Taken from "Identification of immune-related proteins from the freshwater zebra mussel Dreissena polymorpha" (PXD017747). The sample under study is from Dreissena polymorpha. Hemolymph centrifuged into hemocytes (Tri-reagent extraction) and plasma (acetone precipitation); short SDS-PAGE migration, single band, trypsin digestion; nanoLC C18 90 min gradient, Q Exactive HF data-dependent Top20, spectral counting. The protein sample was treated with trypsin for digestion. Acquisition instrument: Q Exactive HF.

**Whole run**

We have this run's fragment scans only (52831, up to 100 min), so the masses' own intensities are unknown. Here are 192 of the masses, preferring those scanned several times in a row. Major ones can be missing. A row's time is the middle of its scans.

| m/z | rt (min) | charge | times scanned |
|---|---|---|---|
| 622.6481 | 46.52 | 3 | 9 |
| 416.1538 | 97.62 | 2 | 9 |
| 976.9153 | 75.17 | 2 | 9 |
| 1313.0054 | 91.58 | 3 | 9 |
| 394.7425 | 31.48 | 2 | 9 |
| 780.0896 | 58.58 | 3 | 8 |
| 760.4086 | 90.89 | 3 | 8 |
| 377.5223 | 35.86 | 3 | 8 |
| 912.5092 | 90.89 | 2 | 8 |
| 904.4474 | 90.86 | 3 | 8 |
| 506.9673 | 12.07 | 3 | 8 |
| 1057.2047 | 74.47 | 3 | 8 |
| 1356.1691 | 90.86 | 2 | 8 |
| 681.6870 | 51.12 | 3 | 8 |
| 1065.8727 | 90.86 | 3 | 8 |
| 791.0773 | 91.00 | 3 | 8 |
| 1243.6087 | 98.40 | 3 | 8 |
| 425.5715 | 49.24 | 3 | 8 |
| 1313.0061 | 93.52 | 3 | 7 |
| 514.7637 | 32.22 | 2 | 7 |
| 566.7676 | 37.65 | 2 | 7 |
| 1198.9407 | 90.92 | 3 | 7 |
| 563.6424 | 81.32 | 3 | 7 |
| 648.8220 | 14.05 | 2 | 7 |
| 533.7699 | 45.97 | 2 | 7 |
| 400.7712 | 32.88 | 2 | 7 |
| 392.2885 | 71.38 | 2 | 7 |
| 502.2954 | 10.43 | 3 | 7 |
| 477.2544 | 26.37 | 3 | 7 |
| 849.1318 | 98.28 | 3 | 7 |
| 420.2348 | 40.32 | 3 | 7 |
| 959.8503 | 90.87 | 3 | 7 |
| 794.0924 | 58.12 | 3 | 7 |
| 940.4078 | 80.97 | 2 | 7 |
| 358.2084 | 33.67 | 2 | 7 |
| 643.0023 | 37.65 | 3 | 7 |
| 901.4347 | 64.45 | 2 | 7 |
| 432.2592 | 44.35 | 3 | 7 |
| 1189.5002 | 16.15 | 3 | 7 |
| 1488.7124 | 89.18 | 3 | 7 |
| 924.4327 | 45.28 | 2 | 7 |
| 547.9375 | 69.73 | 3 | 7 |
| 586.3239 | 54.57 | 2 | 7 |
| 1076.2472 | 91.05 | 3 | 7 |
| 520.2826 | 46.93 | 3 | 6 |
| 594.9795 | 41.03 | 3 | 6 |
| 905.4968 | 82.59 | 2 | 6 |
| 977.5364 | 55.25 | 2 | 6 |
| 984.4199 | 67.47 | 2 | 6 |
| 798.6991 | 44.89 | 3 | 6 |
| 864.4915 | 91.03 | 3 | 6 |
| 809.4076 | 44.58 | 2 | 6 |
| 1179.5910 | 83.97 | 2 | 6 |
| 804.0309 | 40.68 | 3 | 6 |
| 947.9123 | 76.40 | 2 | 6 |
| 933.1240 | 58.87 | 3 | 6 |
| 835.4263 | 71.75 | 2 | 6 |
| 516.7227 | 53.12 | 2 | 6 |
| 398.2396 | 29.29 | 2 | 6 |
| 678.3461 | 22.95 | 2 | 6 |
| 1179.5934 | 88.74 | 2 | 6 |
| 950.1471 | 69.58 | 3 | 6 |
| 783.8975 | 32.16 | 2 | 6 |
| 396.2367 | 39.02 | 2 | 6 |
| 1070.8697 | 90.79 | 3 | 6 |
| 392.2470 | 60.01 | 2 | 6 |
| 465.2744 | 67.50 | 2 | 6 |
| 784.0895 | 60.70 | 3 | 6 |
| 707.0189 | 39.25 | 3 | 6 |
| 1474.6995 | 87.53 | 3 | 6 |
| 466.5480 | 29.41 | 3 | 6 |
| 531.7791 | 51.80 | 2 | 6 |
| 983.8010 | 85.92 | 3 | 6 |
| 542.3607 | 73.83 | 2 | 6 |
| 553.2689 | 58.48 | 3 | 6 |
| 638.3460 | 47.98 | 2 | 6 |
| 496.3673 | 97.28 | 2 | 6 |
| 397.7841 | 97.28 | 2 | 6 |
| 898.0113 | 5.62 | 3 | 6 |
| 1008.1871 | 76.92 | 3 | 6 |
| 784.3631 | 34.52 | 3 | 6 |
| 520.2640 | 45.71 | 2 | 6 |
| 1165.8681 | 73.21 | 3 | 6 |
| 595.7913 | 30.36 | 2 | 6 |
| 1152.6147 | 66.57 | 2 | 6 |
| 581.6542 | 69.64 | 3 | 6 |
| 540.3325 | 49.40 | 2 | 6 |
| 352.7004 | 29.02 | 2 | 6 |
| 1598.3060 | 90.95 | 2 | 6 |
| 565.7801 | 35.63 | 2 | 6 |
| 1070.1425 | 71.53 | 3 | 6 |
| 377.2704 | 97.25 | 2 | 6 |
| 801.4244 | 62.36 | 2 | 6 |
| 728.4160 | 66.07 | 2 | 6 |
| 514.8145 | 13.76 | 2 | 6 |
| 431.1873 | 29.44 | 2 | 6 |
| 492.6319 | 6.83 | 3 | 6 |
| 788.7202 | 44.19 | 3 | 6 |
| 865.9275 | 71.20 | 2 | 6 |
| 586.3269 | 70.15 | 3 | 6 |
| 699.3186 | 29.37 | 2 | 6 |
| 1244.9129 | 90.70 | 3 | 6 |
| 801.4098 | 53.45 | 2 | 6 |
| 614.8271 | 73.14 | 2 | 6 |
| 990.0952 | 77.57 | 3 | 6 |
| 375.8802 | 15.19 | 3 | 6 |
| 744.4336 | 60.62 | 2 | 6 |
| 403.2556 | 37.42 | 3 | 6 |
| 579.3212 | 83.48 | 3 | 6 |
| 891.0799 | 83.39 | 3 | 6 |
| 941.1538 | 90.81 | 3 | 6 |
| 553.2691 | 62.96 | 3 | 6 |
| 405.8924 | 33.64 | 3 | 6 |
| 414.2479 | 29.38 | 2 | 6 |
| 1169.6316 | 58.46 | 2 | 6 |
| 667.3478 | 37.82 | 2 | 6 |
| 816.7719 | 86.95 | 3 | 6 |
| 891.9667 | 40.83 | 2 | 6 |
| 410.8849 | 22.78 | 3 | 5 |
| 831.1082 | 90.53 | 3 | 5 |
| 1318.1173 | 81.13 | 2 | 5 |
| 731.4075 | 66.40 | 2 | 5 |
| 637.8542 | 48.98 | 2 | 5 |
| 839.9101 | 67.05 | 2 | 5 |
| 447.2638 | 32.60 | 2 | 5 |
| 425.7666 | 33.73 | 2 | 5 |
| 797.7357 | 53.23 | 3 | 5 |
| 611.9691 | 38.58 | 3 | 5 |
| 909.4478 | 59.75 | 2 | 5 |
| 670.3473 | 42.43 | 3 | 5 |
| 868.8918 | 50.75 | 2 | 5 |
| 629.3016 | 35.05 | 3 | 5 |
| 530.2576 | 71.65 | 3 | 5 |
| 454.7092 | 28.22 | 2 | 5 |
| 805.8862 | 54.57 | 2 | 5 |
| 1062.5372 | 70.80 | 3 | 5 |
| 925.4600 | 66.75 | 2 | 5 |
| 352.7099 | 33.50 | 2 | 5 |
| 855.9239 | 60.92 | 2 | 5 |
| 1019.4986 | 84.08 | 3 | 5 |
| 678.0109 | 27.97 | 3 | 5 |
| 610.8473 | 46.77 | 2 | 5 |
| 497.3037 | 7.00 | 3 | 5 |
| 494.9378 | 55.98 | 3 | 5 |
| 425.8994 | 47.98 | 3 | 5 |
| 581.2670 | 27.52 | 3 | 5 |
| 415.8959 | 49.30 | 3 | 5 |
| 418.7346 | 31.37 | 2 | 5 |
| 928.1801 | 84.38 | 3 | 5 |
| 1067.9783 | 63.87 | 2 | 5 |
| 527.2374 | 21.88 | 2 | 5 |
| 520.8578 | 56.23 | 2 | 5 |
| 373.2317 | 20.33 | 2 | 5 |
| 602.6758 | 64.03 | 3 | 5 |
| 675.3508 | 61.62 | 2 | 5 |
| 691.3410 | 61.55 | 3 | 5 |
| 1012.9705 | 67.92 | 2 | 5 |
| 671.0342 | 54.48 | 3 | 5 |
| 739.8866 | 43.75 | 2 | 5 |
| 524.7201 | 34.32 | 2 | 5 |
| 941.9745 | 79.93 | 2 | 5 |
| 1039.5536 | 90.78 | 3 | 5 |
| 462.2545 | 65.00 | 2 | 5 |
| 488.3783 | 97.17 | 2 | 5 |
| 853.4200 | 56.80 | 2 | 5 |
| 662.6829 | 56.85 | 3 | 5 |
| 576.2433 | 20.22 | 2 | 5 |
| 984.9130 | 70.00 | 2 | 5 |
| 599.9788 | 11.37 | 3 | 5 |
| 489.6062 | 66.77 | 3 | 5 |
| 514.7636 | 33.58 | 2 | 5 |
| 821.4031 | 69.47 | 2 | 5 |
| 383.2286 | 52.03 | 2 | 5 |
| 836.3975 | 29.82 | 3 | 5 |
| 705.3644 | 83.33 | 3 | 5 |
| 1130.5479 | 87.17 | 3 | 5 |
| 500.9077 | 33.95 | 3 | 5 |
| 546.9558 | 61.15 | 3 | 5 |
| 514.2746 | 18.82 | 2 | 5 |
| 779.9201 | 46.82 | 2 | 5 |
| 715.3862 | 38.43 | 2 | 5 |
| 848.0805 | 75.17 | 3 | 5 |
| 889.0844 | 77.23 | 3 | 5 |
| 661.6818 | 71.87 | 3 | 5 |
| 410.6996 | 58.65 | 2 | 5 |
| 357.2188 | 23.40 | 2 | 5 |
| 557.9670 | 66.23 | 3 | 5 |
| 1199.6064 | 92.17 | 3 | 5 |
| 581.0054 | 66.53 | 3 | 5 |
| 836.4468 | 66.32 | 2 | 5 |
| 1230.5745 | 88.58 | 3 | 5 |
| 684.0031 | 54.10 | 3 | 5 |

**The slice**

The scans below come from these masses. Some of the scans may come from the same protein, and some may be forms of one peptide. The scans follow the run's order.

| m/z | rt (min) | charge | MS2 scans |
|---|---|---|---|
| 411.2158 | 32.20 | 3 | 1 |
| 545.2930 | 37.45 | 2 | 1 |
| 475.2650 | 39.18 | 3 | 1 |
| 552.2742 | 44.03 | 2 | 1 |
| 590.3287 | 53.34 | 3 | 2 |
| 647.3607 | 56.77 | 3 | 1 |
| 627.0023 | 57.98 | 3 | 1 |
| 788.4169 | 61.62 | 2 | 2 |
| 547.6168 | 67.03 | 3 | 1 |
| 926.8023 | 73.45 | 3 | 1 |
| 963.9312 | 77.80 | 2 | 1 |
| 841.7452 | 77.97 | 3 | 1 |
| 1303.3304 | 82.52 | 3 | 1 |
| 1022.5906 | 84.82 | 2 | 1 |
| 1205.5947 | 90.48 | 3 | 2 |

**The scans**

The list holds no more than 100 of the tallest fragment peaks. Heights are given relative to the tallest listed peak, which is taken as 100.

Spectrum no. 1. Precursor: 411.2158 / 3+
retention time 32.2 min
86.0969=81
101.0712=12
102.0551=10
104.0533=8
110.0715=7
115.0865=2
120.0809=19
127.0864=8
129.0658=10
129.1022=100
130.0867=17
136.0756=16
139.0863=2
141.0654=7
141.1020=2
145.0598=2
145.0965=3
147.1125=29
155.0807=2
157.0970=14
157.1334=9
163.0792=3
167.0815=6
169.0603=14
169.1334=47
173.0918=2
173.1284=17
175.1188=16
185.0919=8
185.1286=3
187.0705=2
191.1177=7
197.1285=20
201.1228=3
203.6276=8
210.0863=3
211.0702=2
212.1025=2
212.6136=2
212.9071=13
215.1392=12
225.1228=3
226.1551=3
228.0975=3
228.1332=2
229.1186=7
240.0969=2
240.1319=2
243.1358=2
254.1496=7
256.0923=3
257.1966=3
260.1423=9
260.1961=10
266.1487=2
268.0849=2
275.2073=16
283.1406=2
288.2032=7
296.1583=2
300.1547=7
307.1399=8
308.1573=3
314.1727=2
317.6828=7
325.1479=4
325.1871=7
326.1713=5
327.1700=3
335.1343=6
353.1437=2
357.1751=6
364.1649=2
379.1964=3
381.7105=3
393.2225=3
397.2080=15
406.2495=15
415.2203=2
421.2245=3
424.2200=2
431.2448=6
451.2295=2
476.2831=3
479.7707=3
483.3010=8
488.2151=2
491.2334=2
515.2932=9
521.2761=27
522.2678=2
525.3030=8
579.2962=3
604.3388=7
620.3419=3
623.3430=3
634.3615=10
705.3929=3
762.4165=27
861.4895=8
Call: EGSPVGAIDMKK
Confidence: confident
Runners-up: none found
Source protein: Citrate synthase (DPMN_018783, A0A9D4NHY0)
Fragment ions:
  86.0969 imm L/I
  102.0551 a1
  104.0533 imm M
  129.1022 y1-H2O
  130.0867 y1-NH3
  147.1125 y1
  169.0603 b2-H2O
  187.0705 b2
  203.6276 y3++
  228.1332 internal VGA
  254.1496 internal PVG
  256.0923 b3-H2O
  257.1966 y2-H2O
  275.2073 y2
  300.1547 internal AID
  317.6828 y5++
  325.1871 internal PVGA
  353.1437 b4-H2O
  357.1751 internal GAID
  381.7105 y7++
  406.2495 y3
  431.2448 y8++
  479.7707 y9++
  521.2761 y4
  634.3615 y5
  705.3929 y6
  762.4165 y7
  861.4895 y8

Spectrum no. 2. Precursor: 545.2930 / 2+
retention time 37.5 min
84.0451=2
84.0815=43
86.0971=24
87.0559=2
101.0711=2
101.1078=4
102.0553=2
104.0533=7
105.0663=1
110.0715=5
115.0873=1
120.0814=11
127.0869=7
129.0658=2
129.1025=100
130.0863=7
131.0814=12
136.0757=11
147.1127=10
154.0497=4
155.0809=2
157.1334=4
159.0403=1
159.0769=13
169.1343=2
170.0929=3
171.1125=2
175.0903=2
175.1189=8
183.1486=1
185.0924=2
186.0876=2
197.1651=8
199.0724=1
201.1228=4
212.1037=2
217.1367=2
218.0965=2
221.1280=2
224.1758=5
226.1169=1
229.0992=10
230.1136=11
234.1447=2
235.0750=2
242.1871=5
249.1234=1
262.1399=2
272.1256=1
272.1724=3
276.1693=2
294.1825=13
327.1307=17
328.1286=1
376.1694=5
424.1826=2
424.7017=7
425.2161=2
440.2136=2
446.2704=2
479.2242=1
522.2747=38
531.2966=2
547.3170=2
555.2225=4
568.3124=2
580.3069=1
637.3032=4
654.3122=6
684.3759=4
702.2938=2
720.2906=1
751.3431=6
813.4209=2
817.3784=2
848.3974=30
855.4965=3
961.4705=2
Call: KLPNDPMFK
Confidence: confident
Runners-up: none found
Source protein: Citrate synthase (DPMN_018783, A0A9D4NHY0)
Fragment ions:
  84.0815 imm K-NH3
  86.0971 imm L/I
  87.0559 imm N
  101.1078 a1
  104.0533 imm M
  120.0814 imm F
  129.1025 y1-H2O
  130.0863 y1-NH3
  147.1127 y1
  224.1758 b2-H2O
  242.1871 b2
  276.1693 y2-H2O
  294.1825 y2
  327.1307 internal PND
  376.1694 y6++
  424.1826 internal PNDP
  424.7017 y7++
  425.2161 y3
  440.2136 internal LPND
  522.2747 y4
  555.2225 internal PNDPM
  568.3124 b5
  637.3032 y5
  702.2938 internal PNDPMF
  751.3431 y6
  848.3974 y7
  961.4705 y8

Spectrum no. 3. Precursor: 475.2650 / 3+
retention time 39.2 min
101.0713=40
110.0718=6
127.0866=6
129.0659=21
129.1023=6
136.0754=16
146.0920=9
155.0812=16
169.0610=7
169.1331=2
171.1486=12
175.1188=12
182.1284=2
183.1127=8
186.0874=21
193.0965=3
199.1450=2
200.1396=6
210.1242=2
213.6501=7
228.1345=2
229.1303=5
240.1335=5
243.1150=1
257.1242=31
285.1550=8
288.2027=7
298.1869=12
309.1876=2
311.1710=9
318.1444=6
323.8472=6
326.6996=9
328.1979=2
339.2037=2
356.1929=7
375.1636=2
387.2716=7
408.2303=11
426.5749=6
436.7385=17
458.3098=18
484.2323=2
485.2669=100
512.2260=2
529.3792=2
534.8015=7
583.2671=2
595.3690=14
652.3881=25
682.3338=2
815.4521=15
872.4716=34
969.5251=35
Call: AGQVVPGYGHAVLR
Confidence: confident
Runners-up: none found
Source protein: Citrate synthase (DPMN_018783, A0A9D4NHY0)
Fragment ions:
  101.0713 a2
  110.0718 imm H
  127.0866 internal PG-CO
  129.0659 b2
  136.0754 imm Y
  155.0812 internal PG
  171.1486 internal VV-CO
  175.1188 y1
  186.0874 internal GQ
  199.1450 internal VV
  200.1396 internal QV-CO
  228.1345 internal QV
  229.1303 a3
  257.1242 b3
  285.1550 internal GQV
  288.2027 y2
  298.1869 y5++
  318.1444 internal PGY
  326.6996 y6++
  328.1979 a4
  356.1929 b4
  375.1636 internal PGYG
  387.2716 y3
  408.2303 y7++
  436.7385 y8++
  458.3098 y4
  485.2669 y9++
  512.2260 internal PGYGH
  534.8015 y10++
  595.3690 y5
  652.3881 y6
  815.4521 y7
  872.4716 y8
  969.5251 y9

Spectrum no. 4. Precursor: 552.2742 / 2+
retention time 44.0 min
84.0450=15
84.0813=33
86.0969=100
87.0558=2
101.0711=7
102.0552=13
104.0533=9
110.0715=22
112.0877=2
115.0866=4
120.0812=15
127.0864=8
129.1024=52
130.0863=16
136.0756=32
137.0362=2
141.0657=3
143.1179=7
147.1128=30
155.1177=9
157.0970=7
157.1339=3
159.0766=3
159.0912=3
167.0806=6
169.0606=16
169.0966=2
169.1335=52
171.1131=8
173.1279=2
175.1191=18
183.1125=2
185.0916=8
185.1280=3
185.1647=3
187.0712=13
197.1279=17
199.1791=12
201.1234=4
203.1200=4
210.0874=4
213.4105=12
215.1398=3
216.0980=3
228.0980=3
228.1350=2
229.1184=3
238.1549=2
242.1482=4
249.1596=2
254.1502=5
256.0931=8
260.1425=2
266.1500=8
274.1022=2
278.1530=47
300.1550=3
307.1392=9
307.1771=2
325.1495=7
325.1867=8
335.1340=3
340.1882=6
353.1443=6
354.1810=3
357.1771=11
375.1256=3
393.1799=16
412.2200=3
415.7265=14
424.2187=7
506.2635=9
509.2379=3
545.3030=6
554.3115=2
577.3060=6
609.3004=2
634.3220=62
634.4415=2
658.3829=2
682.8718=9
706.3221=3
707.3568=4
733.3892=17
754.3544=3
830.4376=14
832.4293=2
Relative to scan 1, the neutral mass is about 128.09 Da lighter. Recurring here: scan 1's b2 and y1. Moved by the same mass: scan 1's y3 to 278.1530 (y2 here), y4 to 393.1799 (y3 here), y5 to 506.2635 (y4 here), y6 to 577.3060 (y5 here), y7 to 634.3220 (y6 here).
Call: EGSPVGAIDMK
Confidence: confident
Runners-up: none found
Source protein: Citrate synthase (DPMN_018783, A0A9D4NHY0)
Fragment ions:
  84.0450 imm E-H2O
  84.0813 imm K-NH3
  86.0969 imm L/I
  102.0552 a1
  104.0533 imm M
  129.1024 y1-H2O
  130.0863 y1-NH3
  147.1128 y1
  157.0970 internal VG
  157.1339 internal AI-CO
  159.0766 a2
  167.0806 internal SP-H2O
  169.0606 b2-H2O
  169.1335 internal PV-CO
  185.0916 internal SP
  185.1280 internal AI
  187.0712 b2
  197.1279 internal PV
  201.1234 internal ID-CO
  228.1350 internal VGA
  229.1184 internal ID
  242.1482 internal GAI
  254.1502 internal PVG
  256.0931 b3-H2O
  260.1425 y2-H2O
  274.1022 b3
  278.1530 y2
  300.1550 internal AID
  325.1867 internal PVGA
  353.1443 b4-H2O
  357.1771 internal GAID
  393.1799 y3
  415.7265 y8++
  506.2635 y4
  509.2379 b6-H2O
  577.3060 y5
  634.3220 y6
  733.3892 y7
  830.4376 y8

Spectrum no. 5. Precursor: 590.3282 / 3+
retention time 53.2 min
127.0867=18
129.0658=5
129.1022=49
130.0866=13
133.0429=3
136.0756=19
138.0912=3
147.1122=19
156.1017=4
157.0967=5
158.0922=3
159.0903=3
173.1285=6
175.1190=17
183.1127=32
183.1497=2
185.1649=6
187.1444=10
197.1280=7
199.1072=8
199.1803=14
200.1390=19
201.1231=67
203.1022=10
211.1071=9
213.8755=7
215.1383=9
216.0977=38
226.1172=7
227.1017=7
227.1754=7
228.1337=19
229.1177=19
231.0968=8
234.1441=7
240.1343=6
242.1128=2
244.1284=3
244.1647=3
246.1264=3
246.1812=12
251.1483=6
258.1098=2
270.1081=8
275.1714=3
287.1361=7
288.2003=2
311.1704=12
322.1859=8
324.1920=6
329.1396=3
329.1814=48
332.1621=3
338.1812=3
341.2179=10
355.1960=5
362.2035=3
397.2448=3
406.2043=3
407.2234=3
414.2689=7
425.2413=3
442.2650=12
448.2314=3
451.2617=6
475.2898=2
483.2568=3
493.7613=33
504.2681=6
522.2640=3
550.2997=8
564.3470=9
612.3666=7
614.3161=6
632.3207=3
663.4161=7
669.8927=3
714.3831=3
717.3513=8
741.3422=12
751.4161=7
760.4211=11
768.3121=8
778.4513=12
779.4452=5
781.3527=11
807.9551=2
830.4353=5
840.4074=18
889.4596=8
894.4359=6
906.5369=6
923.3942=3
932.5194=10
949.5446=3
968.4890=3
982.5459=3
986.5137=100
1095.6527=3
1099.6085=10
Call: EVLTNLIPEKQEEVK
Confidence: confident
Runners-up: none found
Source protein: Citrate synthase (DPMN_018783, A0A9D4NHY0)
Fragment ions:
  129.1022 y1-H2O
  130.0866 y1-NH3
  147.1122 y1
  201.1231 a2
  211.1071 b2-H2O
  229.1177 b2
  244.1284 y4-NH3++
  246.1812 y2
  311.1704 internal LTN-H2O
  324.1920 b3-H2O
  329.1814 internal LTN
  341.2179 internal NLI
  355.1960 internal PEK
  425.2413 b4-H2O
  442.2650 internal LTNL
  483.2568 internal PEKQ
  493.7613 y8++
  504.2681 y4
  550.2997 y9++
  614.3161 y5-H2O
  632.3207 y5
  714.3831 y12++
  741.3422 internal PEKQEE
  760.4211 y6
  889.4596 y7
  968.4890 y8-H2O
  986.5137 y8
  1099.6085 y9

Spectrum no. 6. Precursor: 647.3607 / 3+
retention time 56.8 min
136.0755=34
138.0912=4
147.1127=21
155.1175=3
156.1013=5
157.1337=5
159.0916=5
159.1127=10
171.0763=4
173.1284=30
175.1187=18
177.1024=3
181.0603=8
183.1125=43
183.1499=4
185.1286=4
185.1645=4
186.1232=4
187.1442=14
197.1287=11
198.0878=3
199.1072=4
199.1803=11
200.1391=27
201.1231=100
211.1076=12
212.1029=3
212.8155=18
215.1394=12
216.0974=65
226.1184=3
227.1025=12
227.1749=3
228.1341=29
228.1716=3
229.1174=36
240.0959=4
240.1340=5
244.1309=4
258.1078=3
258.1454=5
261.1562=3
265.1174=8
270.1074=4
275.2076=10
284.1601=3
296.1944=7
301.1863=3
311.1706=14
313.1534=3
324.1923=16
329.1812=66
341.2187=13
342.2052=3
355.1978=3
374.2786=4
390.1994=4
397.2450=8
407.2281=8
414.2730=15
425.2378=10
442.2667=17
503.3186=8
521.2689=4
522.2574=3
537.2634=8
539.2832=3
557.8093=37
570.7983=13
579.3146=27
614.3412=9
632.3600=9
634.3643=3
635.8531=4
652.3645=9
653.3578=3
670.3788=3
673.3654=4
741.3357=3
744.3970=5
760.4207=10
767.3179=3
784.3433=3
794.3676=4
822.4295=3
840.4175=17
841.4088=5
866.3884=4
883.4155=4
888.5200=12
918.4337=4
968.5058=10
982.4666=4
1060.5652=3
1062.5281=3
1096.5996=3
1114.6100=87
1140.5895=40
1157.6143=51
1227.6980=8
Against scan 5, this peptide measures about 171.10 Da heavier. Recurring here: scan 5's b2 and y1. Shifted by that mass, divided by the ion's charge: scan 5's y7 to 1060.5652 (y8 here), y8 to 1157.6143 (y9 here), y8++ to 579.3146 (y9++ here), y9++ to 635.8531 (y10++ here).
Call: EVLTNLIPEK(+43.01)QEEVKK
Confidence: likely
Runners-up: none found
Source protein: Citrate synthase (DPMN_018783, A0A9D4NHY0), if the peptide is right
Fragment ions:
  147.1127 y1
  201.1231 a2
  211.1076 b2-H2O
  229.1174 b2
  275.2076 y2
  311.1706 internal LTN-H2O
  324.1923 b3-H2O
  329.1812 internal LTN
  341.2187 internal NLI
  342.2052 b3
  374.2786 y3
  425.2378 b4-H2O
  442.2667 internal LTNL
  503.3186 y4
  539.2832 b5-H2O
  570.7983 y9-NH3++
  579.3146 y9++
  632.3600 y5
  635.8531 y10++
  652.3645 b6-H2O
  653.3578 b6-NH3
  670.3788 b6
  760.4207 y6
  784.3433 internal PEK(+43.01)QEE
  1060.5652 y8
  1140.5895 y9-NH3
  1157.6143 y9

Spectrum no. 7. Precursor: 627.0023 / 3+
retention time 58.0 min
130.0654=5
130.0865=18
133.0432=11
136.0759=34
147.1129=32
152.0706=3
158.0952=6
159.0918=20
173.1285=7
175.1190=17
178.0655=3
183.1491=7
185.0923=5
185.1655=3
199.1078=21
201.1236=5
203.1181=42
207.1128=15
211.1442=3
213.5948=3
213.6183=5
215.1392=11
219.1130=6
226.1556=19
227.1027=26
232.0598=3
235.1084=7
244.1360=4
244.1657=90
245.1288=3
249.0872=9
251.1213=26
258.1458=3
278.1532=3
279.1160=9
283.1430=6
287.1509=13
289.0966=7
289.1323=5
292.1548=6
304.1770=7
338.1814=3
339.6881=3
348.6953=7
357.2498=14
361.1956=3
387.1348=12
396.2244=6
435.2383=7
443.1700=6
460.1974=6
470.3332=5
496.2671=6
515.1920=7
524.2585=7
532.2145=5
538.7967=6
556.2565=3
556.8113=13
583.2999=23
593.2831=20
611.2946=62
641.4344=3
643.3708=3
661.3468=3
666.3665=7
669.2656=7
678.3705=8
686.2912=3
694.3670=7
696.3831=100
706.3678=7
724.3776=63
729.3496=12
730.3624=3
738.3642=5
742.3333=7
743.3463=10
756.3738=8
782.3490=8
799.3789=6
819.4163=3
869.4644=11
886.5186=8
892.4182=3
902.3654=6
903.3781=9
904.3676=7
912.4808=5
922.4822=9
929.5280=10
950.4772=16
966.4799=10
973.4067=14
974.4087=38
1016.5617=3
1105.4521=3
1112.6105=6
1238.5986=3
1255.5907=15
Call: FRGYSIPEC(+57.02)QK(+43.01)LLPK
Confidence: probable
Runners-up: none found
Source protein: Citrate synthase (DPMN_018783, A0A9D4NHY0)
Fragment ions:
  130.0865 y1-NH3
  133.0432 imm C(cam)
  136.0759 imm Y
  147.1129 y1
  226.1556 y2-H2O
  244.1657 y2
  287.1509 b2-NH3
  304.1770 b2
  357.2498 y3
  361.1956 b3
  387.1348 internal PEC(+57.02)
  460.1974 internal C(+57.02)QK(+43.01)
  470.3332 y4
  496.2671 a4
  515.1920 internal PEC(+57.02)Q
  524.2585 b4
  583.2999 a5
  593.2831 b5-H2O
  611.2946 b5
  641.4344 y5
  678.3705 y11++
  686.2912 internal PEC(+57.02)QK(+43.01)
  696.3831 a6
  706.3678 b6-H2O
  724.3776 b6
  799.3789 internal PEC(+57.02)QK(+43.01)L
  922.4822 a8
  929.5280 y7
  950.4772 b8

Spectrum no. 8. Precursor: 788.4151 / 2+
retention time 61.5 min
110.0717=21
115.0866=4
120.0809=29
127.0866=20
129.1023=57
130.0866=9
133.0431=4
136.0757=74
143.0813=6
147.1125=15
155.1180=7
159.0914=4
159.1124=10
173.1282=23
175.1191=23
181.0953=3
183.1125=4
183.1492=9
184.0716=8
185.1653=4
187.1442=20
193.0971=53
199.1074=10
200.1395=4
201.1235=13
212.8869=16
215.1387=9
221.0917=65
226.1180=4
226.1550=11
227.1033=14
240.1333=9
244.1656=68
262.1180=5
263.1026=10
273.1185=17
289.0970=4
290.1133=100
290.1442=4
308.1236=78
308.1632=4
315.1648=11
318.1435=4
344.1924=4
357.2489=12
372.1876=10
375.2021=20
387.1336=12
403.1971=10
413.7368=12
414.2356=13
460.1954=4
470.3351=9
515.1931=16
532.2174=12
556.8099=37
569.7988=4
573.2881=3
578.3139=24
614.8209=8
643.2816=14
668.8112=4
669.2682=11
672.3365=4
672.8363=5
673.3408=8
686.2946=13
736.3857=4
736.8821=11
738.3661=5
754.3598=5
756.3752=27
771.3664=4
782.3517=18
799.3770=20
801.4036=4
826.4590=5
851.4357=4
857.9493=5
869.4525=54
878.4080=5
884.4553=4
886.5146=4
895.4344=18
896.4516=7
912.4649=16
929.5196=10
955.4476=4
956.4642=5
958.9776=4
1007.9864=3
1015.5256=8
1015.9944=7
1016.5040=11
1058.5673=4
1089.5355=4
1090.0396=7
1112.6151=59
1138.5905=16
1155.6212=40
Against scan 7, this peptide measures about 303.17 Da lighter. Shared peaks include scan 7's y1, y2, y3, y4 and y7. Moved by the same mass: scan 7's b4 to 221.0917 (b2 here), b5 to 308.1236 (b3 here).
Call: GYSIPEC(+57.02)QK(+43.01)LLPK
Confidence: probable
Runners-up: none found
Source protein: Citrate synthase (DPMN_018783, A0A9D4NHY0)
Fragment ions:
  129.1023 y1-H2O
  130.0866 y1-NH3
  133.0431 imm C(cam)
  136.0757 imm Y
  147.1125 y1
  193.0971 a2
  221.0917 b2
  226.1550 y2-H2O
  244.1656 y2
  290.1133 b3-H2O
  308.1236 b3
  357.2489 y3
  387.1336 internal PEC(+57.02)
  403.1971 b4-H2O
  460.1954 internal C(+57.02)QK(+43.01)
  470.3351 y4
  515.1931 internal PEC(+57.02)Q
  569.7988 y9-NH3++
  578.3139 y9++
  686.2946 internal PEC(+57.02)QK(+43.01)
  799.3770 internal PEC(+57.02)QK(+43.01)L
  929.5196 y7
  1058.5673 y8
  1138.5905 y9-NH3
  1155.6212 y9

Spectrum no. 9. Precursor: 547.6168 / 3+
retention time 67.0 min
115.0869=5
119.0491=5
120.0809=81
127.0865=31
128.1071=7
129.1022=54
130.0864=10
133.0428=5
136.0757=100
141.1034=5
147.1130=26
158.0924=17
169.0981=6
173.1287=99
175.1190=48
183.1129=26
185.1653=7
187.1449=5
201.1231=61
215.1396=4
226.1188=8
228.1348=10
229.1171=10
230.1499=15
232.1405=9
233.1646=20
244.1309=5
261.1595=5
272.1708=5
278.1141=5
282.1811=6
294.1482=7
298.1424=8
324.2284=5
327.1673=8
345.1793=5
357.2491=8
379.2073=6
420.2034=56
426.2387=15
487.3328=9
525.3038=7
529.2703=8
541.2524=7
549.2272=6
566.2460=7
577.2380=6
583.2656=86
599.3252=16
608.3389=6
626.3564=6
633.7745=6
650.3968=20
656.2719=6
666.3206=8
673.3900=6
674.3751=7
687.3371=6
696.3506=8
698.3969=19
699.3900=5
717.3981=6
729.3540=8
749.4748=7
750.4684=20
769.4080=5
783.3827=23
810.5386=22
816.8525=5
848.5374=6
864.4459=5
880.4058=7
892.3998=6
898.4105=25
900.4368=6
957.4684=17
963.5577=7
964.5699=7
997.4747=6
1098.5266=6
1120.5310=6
Call: TVVGSVTVDSIYGGMR
Confidence: confident
Runners-up: none found
Source protein: Citrate synthase (DPMN_018783, A0A9D4NHY0)
Fragment ions:
  136.0757 imm Y
  158.0924 y1-NH3
  173.1287 a2
  175.1190 y1
  183.1129 b2-H2O
  201.1231 b2
  226.1188 internal VGS-H2O
  244.1309 internal VGS
  278.1141 internal YGG
  282.1811 b3-H2O
  345.1793 internal GSVT
  420.2034 y4
  426.2387 b5-H2O
  525.3038 b6-H2O
  541.2524 y10-NH3++
  583.2656 y5
  626.3564 b7-H2O
  696.3506 y6
  783.3827 y7
  880.4058 y8-H2O
  898.4105 y8
  997.4747 y9
  1098.5266 y10

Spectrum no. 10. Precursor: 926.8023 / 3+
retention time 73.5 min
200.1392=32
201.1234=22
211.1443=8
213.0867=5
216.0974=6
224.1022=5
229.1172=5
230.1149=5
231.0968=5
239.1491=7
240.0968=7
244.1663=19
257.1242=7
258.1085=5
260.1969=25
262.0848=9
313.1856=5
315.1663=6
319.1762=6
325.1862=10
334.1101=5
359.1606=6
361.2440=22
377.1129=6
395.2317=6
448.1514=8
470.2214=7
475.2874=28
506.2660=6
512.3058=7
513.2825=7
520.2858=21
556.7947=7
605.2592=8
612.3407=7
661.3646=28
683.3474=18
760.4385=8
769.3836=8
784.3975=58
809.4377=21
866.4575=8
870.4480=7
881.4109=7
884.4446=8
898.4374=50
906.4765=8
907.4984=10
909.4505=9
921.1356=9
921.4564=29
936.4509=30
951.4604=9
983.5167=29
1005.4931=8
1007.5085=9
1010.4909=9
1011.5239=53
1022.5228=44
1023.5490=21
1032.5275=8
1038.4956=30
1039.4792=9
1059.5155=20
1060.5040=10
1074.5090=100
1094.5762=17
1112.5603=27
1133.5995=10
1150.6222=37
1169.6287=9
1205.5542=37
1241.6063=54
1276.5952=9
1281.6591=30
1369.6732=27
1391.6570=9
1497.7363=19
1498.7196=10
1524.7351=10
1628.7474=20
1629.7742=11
Call: VREQVGDNITEQQMKDFVWNTLK
Confidence: confident
Runners-up: none found
Source protein: Citrate synthase (DPMN_018783, A0A9D4NHY0)
Fragment ions:
  213.0867 internal TE-H2O
  216.0974 internal NT
  230.1149 internal EQ-CO
  231.0968 internal TE
  239.1491 b2-NH3
  240.0968 internal EQ-H2O
  257.1242 internal QQ
  258.1085 internal EQ
  260.1969 y2
  361.2440 y3
  475.2874 y4
  506.2660 b9++
  513.2825 b4
  556.7947 b10++
  612.3407 b5
  661.3646 y5
  760.4385 y6
  769.3836 y12++
  784.3975 b7
  870.4480 a8
  881.4109 b8-NH3
  884.4446 y14++
  898.4374 b8
  907.4984 y7
  921.1356 precursor-NH3+++
  936.4509 b16++
  1005.4931 y8-NH3
  1011.5239 b9
  1022.5228 y8
  1059.5155 b18++
  1094.5762 b10-H2O
  1112.5603 b10
  1133.5995 y9-NH3
  1150.6222 y9
  1241.6063 b11
  1281.6591 y10
  1369.6732 b12
  1497.7363 b13
  1628.7474 b14

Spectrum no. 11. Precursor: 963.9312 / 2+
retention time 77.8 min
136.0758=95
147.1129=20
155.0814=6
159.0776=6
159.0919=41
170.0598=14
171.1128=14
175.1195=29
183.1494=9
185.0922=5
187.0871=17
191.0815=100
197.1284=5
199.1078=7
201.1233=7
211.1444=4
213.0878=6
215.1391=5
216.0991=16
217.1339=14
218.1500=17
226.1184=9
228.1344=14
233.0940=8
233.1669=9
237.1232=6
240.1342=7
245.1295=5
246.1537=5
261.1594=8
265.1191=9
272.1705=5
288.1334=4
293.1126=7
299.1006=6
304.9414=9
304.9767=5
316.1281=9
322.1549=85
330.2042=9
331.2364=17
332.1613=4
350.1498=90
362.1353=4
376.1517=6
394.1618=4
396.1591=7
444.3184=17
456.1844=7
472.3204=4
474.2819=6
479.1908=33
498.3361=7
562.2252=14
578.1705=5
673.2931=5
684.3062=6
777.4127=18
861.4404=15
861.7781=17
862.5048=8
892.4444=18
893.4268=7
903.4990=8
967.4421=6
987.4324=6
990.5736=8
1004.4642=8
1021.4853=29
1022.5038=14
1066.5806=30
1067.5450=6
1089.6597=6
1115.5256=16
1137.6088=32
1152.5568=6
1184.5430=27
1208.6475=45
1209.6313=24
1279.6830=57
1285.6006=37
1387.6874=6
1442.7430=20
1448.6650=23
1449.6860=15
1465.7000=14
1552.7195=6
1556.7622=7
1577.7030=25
Call: YWEYTYEDSMDLIAK
Confidence: confident
Runners-up: none found
Source protein: Citrate synthase (DPMN_018783, A0A9D4NHY0)
Fragment ions:
  136.0758 imm Y
  147.1129 y1
  159.0919 imm W
  201.1233 y2-NH3
  218.1500 y2
  237.1232 internal YT-CO
  265.1191 internal YT
  288.1334 internal WE-CO
  293.1126 internal EY
  316.1281 internal WE
  322.1549 a2
  331.2364 y3
  350.1498 b2
  376.1517 internal EYT-H2O
  394.1618 internal EYT
  444.3184 y4
  479.1908 b3
  777.4127 y7
  892.4444 y8
  1004.4642 y9-NH3
  1021.4853 y9
  1184.5430 y10
  1285.6006 y11
  1448.6650 y12
  1577.7030 y13
Likely also present: VGLTNYAAAYC(+57.02)TGLLIAR (2+, m/z 964.01): y1 175.1195, y2 246.1537, y4 472.3204, b9 861.4404, y10 1137.6088, y11 1208.6475, y12 1279.6830, y13 1442.7430

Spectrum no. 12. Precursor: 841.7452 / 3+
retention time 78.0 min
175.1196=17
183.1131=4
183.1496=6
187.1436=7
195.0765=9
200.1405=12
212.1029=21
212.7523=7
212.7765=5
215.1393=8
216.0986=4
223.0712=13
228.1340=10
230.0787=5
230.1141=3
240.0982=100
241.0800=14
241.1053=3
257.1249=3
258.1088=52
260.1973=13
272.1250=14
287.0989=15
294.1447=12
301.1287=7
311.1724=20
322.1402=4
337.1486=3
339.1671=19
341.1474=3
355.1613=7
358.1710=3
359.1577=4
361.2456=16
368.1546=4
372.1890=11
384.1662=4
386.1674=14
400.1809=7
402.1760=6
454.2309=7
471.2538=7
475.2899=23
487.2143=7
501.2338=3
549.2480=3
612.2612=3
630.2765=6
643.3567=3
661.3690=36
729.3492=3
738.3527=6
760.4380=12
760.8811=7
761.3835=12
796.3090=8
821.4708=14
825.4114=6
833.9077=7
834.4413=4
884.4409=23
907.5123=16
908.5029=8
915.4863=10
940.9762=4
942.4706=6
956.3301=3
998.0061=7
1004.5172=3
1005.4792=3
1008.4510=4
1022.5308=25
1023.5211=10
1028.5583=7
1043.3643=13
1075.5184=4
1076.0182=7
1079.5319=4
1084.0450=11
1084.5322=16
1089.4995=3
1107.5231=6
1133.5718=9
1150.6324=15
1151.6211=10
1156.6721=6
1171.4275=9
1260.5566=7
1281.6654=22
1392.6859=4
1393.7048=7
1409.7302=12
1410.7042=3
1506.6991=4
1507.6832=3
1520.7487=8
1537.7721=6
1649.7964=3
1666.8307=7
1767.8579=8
Against scan 10, the neutral mass is about 255.17 Da lighter. The peaks in common include that scan's y4, y5, y6, y7, y8, y9, y10 and y14++. Shifted by that mass: that scan's b4 to 258.1088 (b2 here).
Call: EQVGDNITEQQMKDFVWNTLK
Confidence: confident
Runners-up: none found
Source protein: Citrate synthase (DPMN_018783, A0A9D4NHY0)
Fragment ions:
  187.1436 internal IT-CO
  200.1405 internal QV-CO
  215.1393 internal IT
  216.0986 internal NT
  228.1340 internal QV
  230.0787 internal DN
  230.1141 a2
  240.0982 b2-H2O
  241.0800 b2-NH3
  257.1249 internal QQ
  258.1088 b2
  260.1973 y2
  272.1250 internal VGD
  287.0989 internal GDN
  301.1287 internal WN
  339.1671 b3-H2O
  341.1474 internal TEQ-H2O
  359.1577 internal TEQ
  361.2456 y3
  368.1546 internal EQQ-H2O
  384.1662 internal WNT-H2O
  386.1674 internal EQQ
  400.1809 internal QVGD
  402.1760 internal WNT
  475.2899 y4
  487.2143 internal TEQQ
  643.3567 y5-H2O
  661.3690 y5
  738.3527 b7-H2O
  760.4380 y6
  760.8811 y12-NH3++
  761.3835 y12-NH3++ isotope
  825.4114 y13-NH3++
  833.9077 y13++
  884.4409 y14++
  907.5123 y7
  940.9762 y15++
  998.0061 y16++
  1004.5172 y8-H2O
  1022.5308 y8
  1075.5184 y18-NH3++
  1076.0182 y18-NH3++ isotope
  1084.0450 y18++
  1133.5718 y19++
  1150.6324 y9
  1281.6654 y10
  1392.6859 y11-NH3
  1409.7302 y11
  1520.7487 y12-NH3
  1537.7721 y12
  1649.7964 y13-NH3
  1666.8307 y13
  1767.8579 y14

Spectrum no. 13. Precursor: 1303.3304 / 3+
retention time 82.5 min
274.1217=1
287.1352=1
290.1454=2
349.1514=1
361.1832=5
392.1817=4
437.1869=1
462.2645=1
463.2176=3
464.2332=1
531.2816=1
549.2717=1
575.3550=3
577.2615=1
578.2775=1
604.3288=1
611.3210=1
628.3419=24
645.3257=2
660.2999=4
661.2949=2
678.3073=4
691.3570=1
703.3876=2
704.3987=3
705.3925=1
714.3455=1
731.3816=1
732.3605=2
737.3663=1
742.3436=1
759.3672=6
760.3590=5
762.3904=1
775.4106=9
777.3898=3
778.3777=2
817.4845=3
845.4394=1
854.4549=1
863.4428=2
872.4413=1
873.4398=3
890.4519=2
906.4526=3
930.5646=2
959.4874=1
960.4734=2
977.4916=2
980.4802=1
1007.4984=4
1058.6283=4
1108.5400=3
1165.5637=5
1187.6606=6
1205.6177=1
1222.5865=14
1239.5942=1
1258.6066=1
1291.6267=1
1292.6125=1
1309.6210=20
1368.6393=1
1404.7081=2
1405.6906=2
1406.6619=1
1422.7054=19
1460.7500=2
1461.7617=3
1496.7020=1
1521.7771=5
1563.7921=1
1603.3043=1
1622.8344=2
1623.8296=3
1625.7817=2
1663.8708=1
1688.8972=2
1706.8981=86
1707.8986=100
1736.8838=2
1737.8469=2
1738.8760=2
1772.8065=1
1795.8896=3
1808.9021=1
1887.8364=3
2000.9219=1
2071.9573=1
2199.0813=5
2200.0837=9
Call: AAIPNHVIQMLNNFPSNLHPMSQFSAAITALNTESK at M+1
Confidence: probable
Runners-up: none found
Source protein: Citrate synthase (DPMN_018783, A0A9D4NHY0)
Fragment ions:
  464.2332 y4
  578.2775 y5
  604.3288 b6
  691.3570 y6
  703.3876 b7
  732.3605 y14-NH3++
  762.3904 y7
  775.4106 y15-H2O++
  845.4394 y8-H2O
  863.4428 y8
  959.4874 y9-NH3
  1205.6177 y12
  1563.7921 b14
  1795.8896 y17

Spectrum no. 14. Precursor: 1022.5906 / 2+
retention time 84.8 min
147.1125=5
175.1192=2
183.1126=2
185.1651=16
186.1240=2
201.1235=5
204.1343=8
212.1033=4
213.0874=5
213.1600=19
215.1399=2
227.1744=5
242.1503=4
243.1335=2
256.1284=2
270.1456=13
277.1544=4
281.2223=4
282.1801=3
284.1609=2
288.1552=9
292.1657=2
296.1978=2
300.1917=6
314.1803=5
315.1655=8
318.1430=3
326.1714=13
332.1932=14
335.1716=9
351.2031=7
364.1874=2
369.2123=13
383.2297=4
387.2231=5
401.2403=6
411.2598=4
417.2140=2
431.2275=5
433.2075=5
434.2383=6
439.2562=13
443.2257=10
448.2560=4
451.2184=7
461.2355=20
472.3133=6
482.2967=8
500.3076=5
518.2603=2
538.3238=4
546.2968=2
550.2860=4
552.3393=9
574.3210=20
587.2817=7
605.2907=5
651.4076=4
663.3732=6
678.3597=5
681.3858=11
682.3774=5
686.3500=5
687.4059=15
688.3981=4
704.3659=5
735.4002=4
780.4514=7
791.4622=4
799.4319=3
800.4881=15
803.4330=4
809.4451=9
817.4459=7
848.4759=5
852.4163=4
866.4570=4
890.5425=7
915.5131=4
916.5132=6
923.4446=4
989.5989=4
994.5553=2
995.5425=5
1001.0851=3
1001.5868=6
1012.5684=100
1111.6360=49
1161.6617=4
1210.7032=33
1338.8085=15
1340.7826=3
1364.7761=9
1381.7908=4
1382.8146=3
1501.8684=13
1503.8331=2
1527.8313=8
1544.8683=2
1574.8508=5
Call: LVSSLYK(+43.01)VVPDILLEQGK
Confidence: probable
Runners-up: none found
Source protein: Citrate synthase (DPMN_018783, A0A9D4NHY0)
Fragment ions:
  147.1125 y1
  183.1126 internal SL-H2O
  185.1651 a2
  186.1240 y2-H2O
  201.1235 internal SL
  204.1343 y2
  213.0874 internal PD
  213.1600 b2
  215.1399 internal LE-CO
  227.1744 internal IL
  243.1335 internal LE
  270.1456 internal SSL-H2O
  277.1544 internal LY
  282.1801 b3-H2O
  288.1552 internal SSL
  296.1978 internal VVP
  300.1917 b3
  314.1803 y3-H2O
  315.1655 y3-NH3
  326.1714 internal PDI
  332.1932 y3
  335.1716 internal YK(+43.01)
  364.1874 internal SLY
  369.2123 b4-H2O
  387.2231 b4
  434.2383 internal YK(+43.01)V
  439.2562 internal PDIL
  443.2257 y4-H2O
  448.2560 internal LYK(+43.01)
  451.2184 internal SSLY
  461.2355 y4
  472.3133 a5
  482.2967 b5-H2O
  500.3076 b5
  552.3393 internal PDILL
  574.3210 y5
  663.3732 b6
  681.3858 internal PDILLE
  687.4059 y6
  800.4881 y7
  817.4459 b7-NH3
  848.4759 b15-NH3++
  915.5131 y8
  916.5132 y16++
  994.5553 y9-H2O
  995.5425 y9-NH3
  1012.5684 y9
  1111.6360 y10
  1210.7032 y11
  1364.7761 y12-NH3
  1527.8313 y13-NH3
  1544.8683 y13

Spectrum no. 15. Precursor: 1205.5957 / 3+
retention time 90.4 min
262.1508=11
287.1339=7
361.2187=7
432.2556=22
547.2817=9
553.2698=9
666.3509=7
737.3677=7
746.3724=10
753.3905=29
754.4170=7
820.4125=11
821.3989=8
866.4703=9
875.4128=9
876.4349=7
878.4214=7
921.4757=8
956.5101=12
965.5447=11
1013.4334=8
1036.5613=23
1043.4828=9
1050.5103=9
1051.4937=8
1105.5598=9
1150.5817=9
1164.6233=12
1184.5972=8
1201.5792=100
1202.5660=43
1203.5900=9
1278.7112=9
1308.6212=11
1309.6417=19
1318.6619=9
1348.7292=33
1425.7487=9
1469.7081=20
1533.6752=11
Call: GNGGTGEEPLPEGLFWLLLTGQM(+15.99)PTQEQADAVSR
Confidence: probable
Runners-up: none found
Source protein: Citrate synthase (DPMN_018783, A0A9D4NHY0)
Fragment ions:
  262.1508 y2
  287.1339 internal TGQ
  361.2187 y3
  432.2556 y4
  547.2817 y5
  746.3724 y7
  875.4128 y8
  1201.5792 y11

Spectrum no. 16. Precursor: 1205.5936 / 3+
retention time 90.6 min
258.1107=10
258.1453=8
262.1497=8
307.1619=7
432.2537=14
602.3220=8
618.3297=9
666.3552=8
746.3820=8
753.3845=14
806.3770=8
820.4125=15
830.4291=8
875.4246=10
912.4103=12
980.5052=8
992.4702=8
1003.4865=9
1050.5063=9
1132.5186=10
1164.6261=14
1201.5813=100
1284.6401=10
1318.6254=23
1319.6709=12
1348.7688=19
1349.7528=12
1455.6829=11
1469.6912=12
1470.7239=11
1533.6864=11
The same precursor as scan 15 and at about the same time. Recurring here: that scan's y2, y4, y7, y8 and y11.
Call: GNGGTGEEPLPEGLFWLLLTGQM(+15.99)PTQEQADAVSR
Confidence: probable
Runners-up: none found
Source protein: Citrate synthase (DPMN_018783, A0A9D4NHY0)
Fragment ions:
  258.1107 internal QE
  258.1453 internal AVS
  262.1497 y2
  432.2537 y4
  618.3297 y6
  746.3820 y7
  875.4246 y8
  912.4103 b10
  1003.4865 y9
  1201.5813 y11
  1455.6829 b15
  1533.6864 y14

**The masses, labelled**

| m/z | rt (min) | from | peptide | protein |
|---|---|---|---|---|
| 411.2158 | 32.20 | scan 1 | EGSPVGAIDMKK | Citrate synthase (A0A9D4NHY0) |
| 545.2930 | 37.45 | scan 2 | KLPNDPMFK | Citrate synthase (A0A9D4NHY0) |
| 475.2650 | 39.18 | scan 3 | AGQVVPGYGHAVLR | Citrate synthase (A0A9D4NHY0) |
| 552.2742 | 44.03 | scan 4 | EGSPVGAIDMK | Citrate synthase (A0A9D4NHY0) |
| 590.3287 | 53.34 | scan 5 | EVLTNLIPEKQEEVK | Citrate synthase (A0A9D4NHY0) |
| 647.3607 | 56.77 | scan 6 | EVLTNLIPEK(+43.01)QEEVKK (uncertain) | Citrate synthase (A0A9D4NHY0), if the peptide is right |
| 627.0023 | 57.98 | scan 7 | FRGYSIPEC(+57.02)QK(+43.01)LLPK | Citrate synthase (A0A9D4NHY0) |
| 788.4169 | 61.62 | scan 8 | GYSIPEC(+57.02)QK(+43.01)LLPK | Citrate synthase (A0A9D4NHY0) |
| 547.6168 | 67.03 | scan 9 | TVVGSVTVDSIYGGMR | Citrate synthase (A0A9D4NHY0) |
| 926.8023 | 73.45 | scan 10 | VREQVGDNITEQQMKDFVWNTLK | Citrate synthase (A0A9D4NHY0) |
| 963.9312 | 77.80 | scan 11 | YWEYTYEDSMDLIAK | Citrate synthase (A0A9D4NHY0) |
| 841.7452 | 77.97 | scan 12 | EQVGDNITEQQMKDFVWNTLK | Citrate synthase (A0A9D4NHY0) |
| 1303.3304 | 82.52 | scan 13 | AAIPNHVIQMLNNFPSNLHPMSQFSAAITALNTESK at M+1 | Citrate synthase (A0A9D4NHY0) |
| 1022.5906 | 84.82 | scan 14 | LVSSLYK(+43.01)VVPDILLEQGK | Citrate synthase (A0A9D4NHY0) |
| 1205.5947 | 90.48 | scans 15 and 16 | GNGGTGEEPLPEGLFWLLLTGQM(+15.99)PTQEQADAVSR | Citrate synthase (A0A9D4NHY0) |

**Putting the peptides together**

- Scans 1, 2, 3, 4, 5, 7, 8, 9, 10, 11, 12, 13, 14, 15 and 16: 14 peptides of Citrate synthase (DPMN_018783, A0A9D4NHY0). These scans cover residues 34-48, 57-72, 92-140, 146-181, 195-209, 224-235, 316-352 and 368-394 of its 467 residues. Scan 6 may belong here too.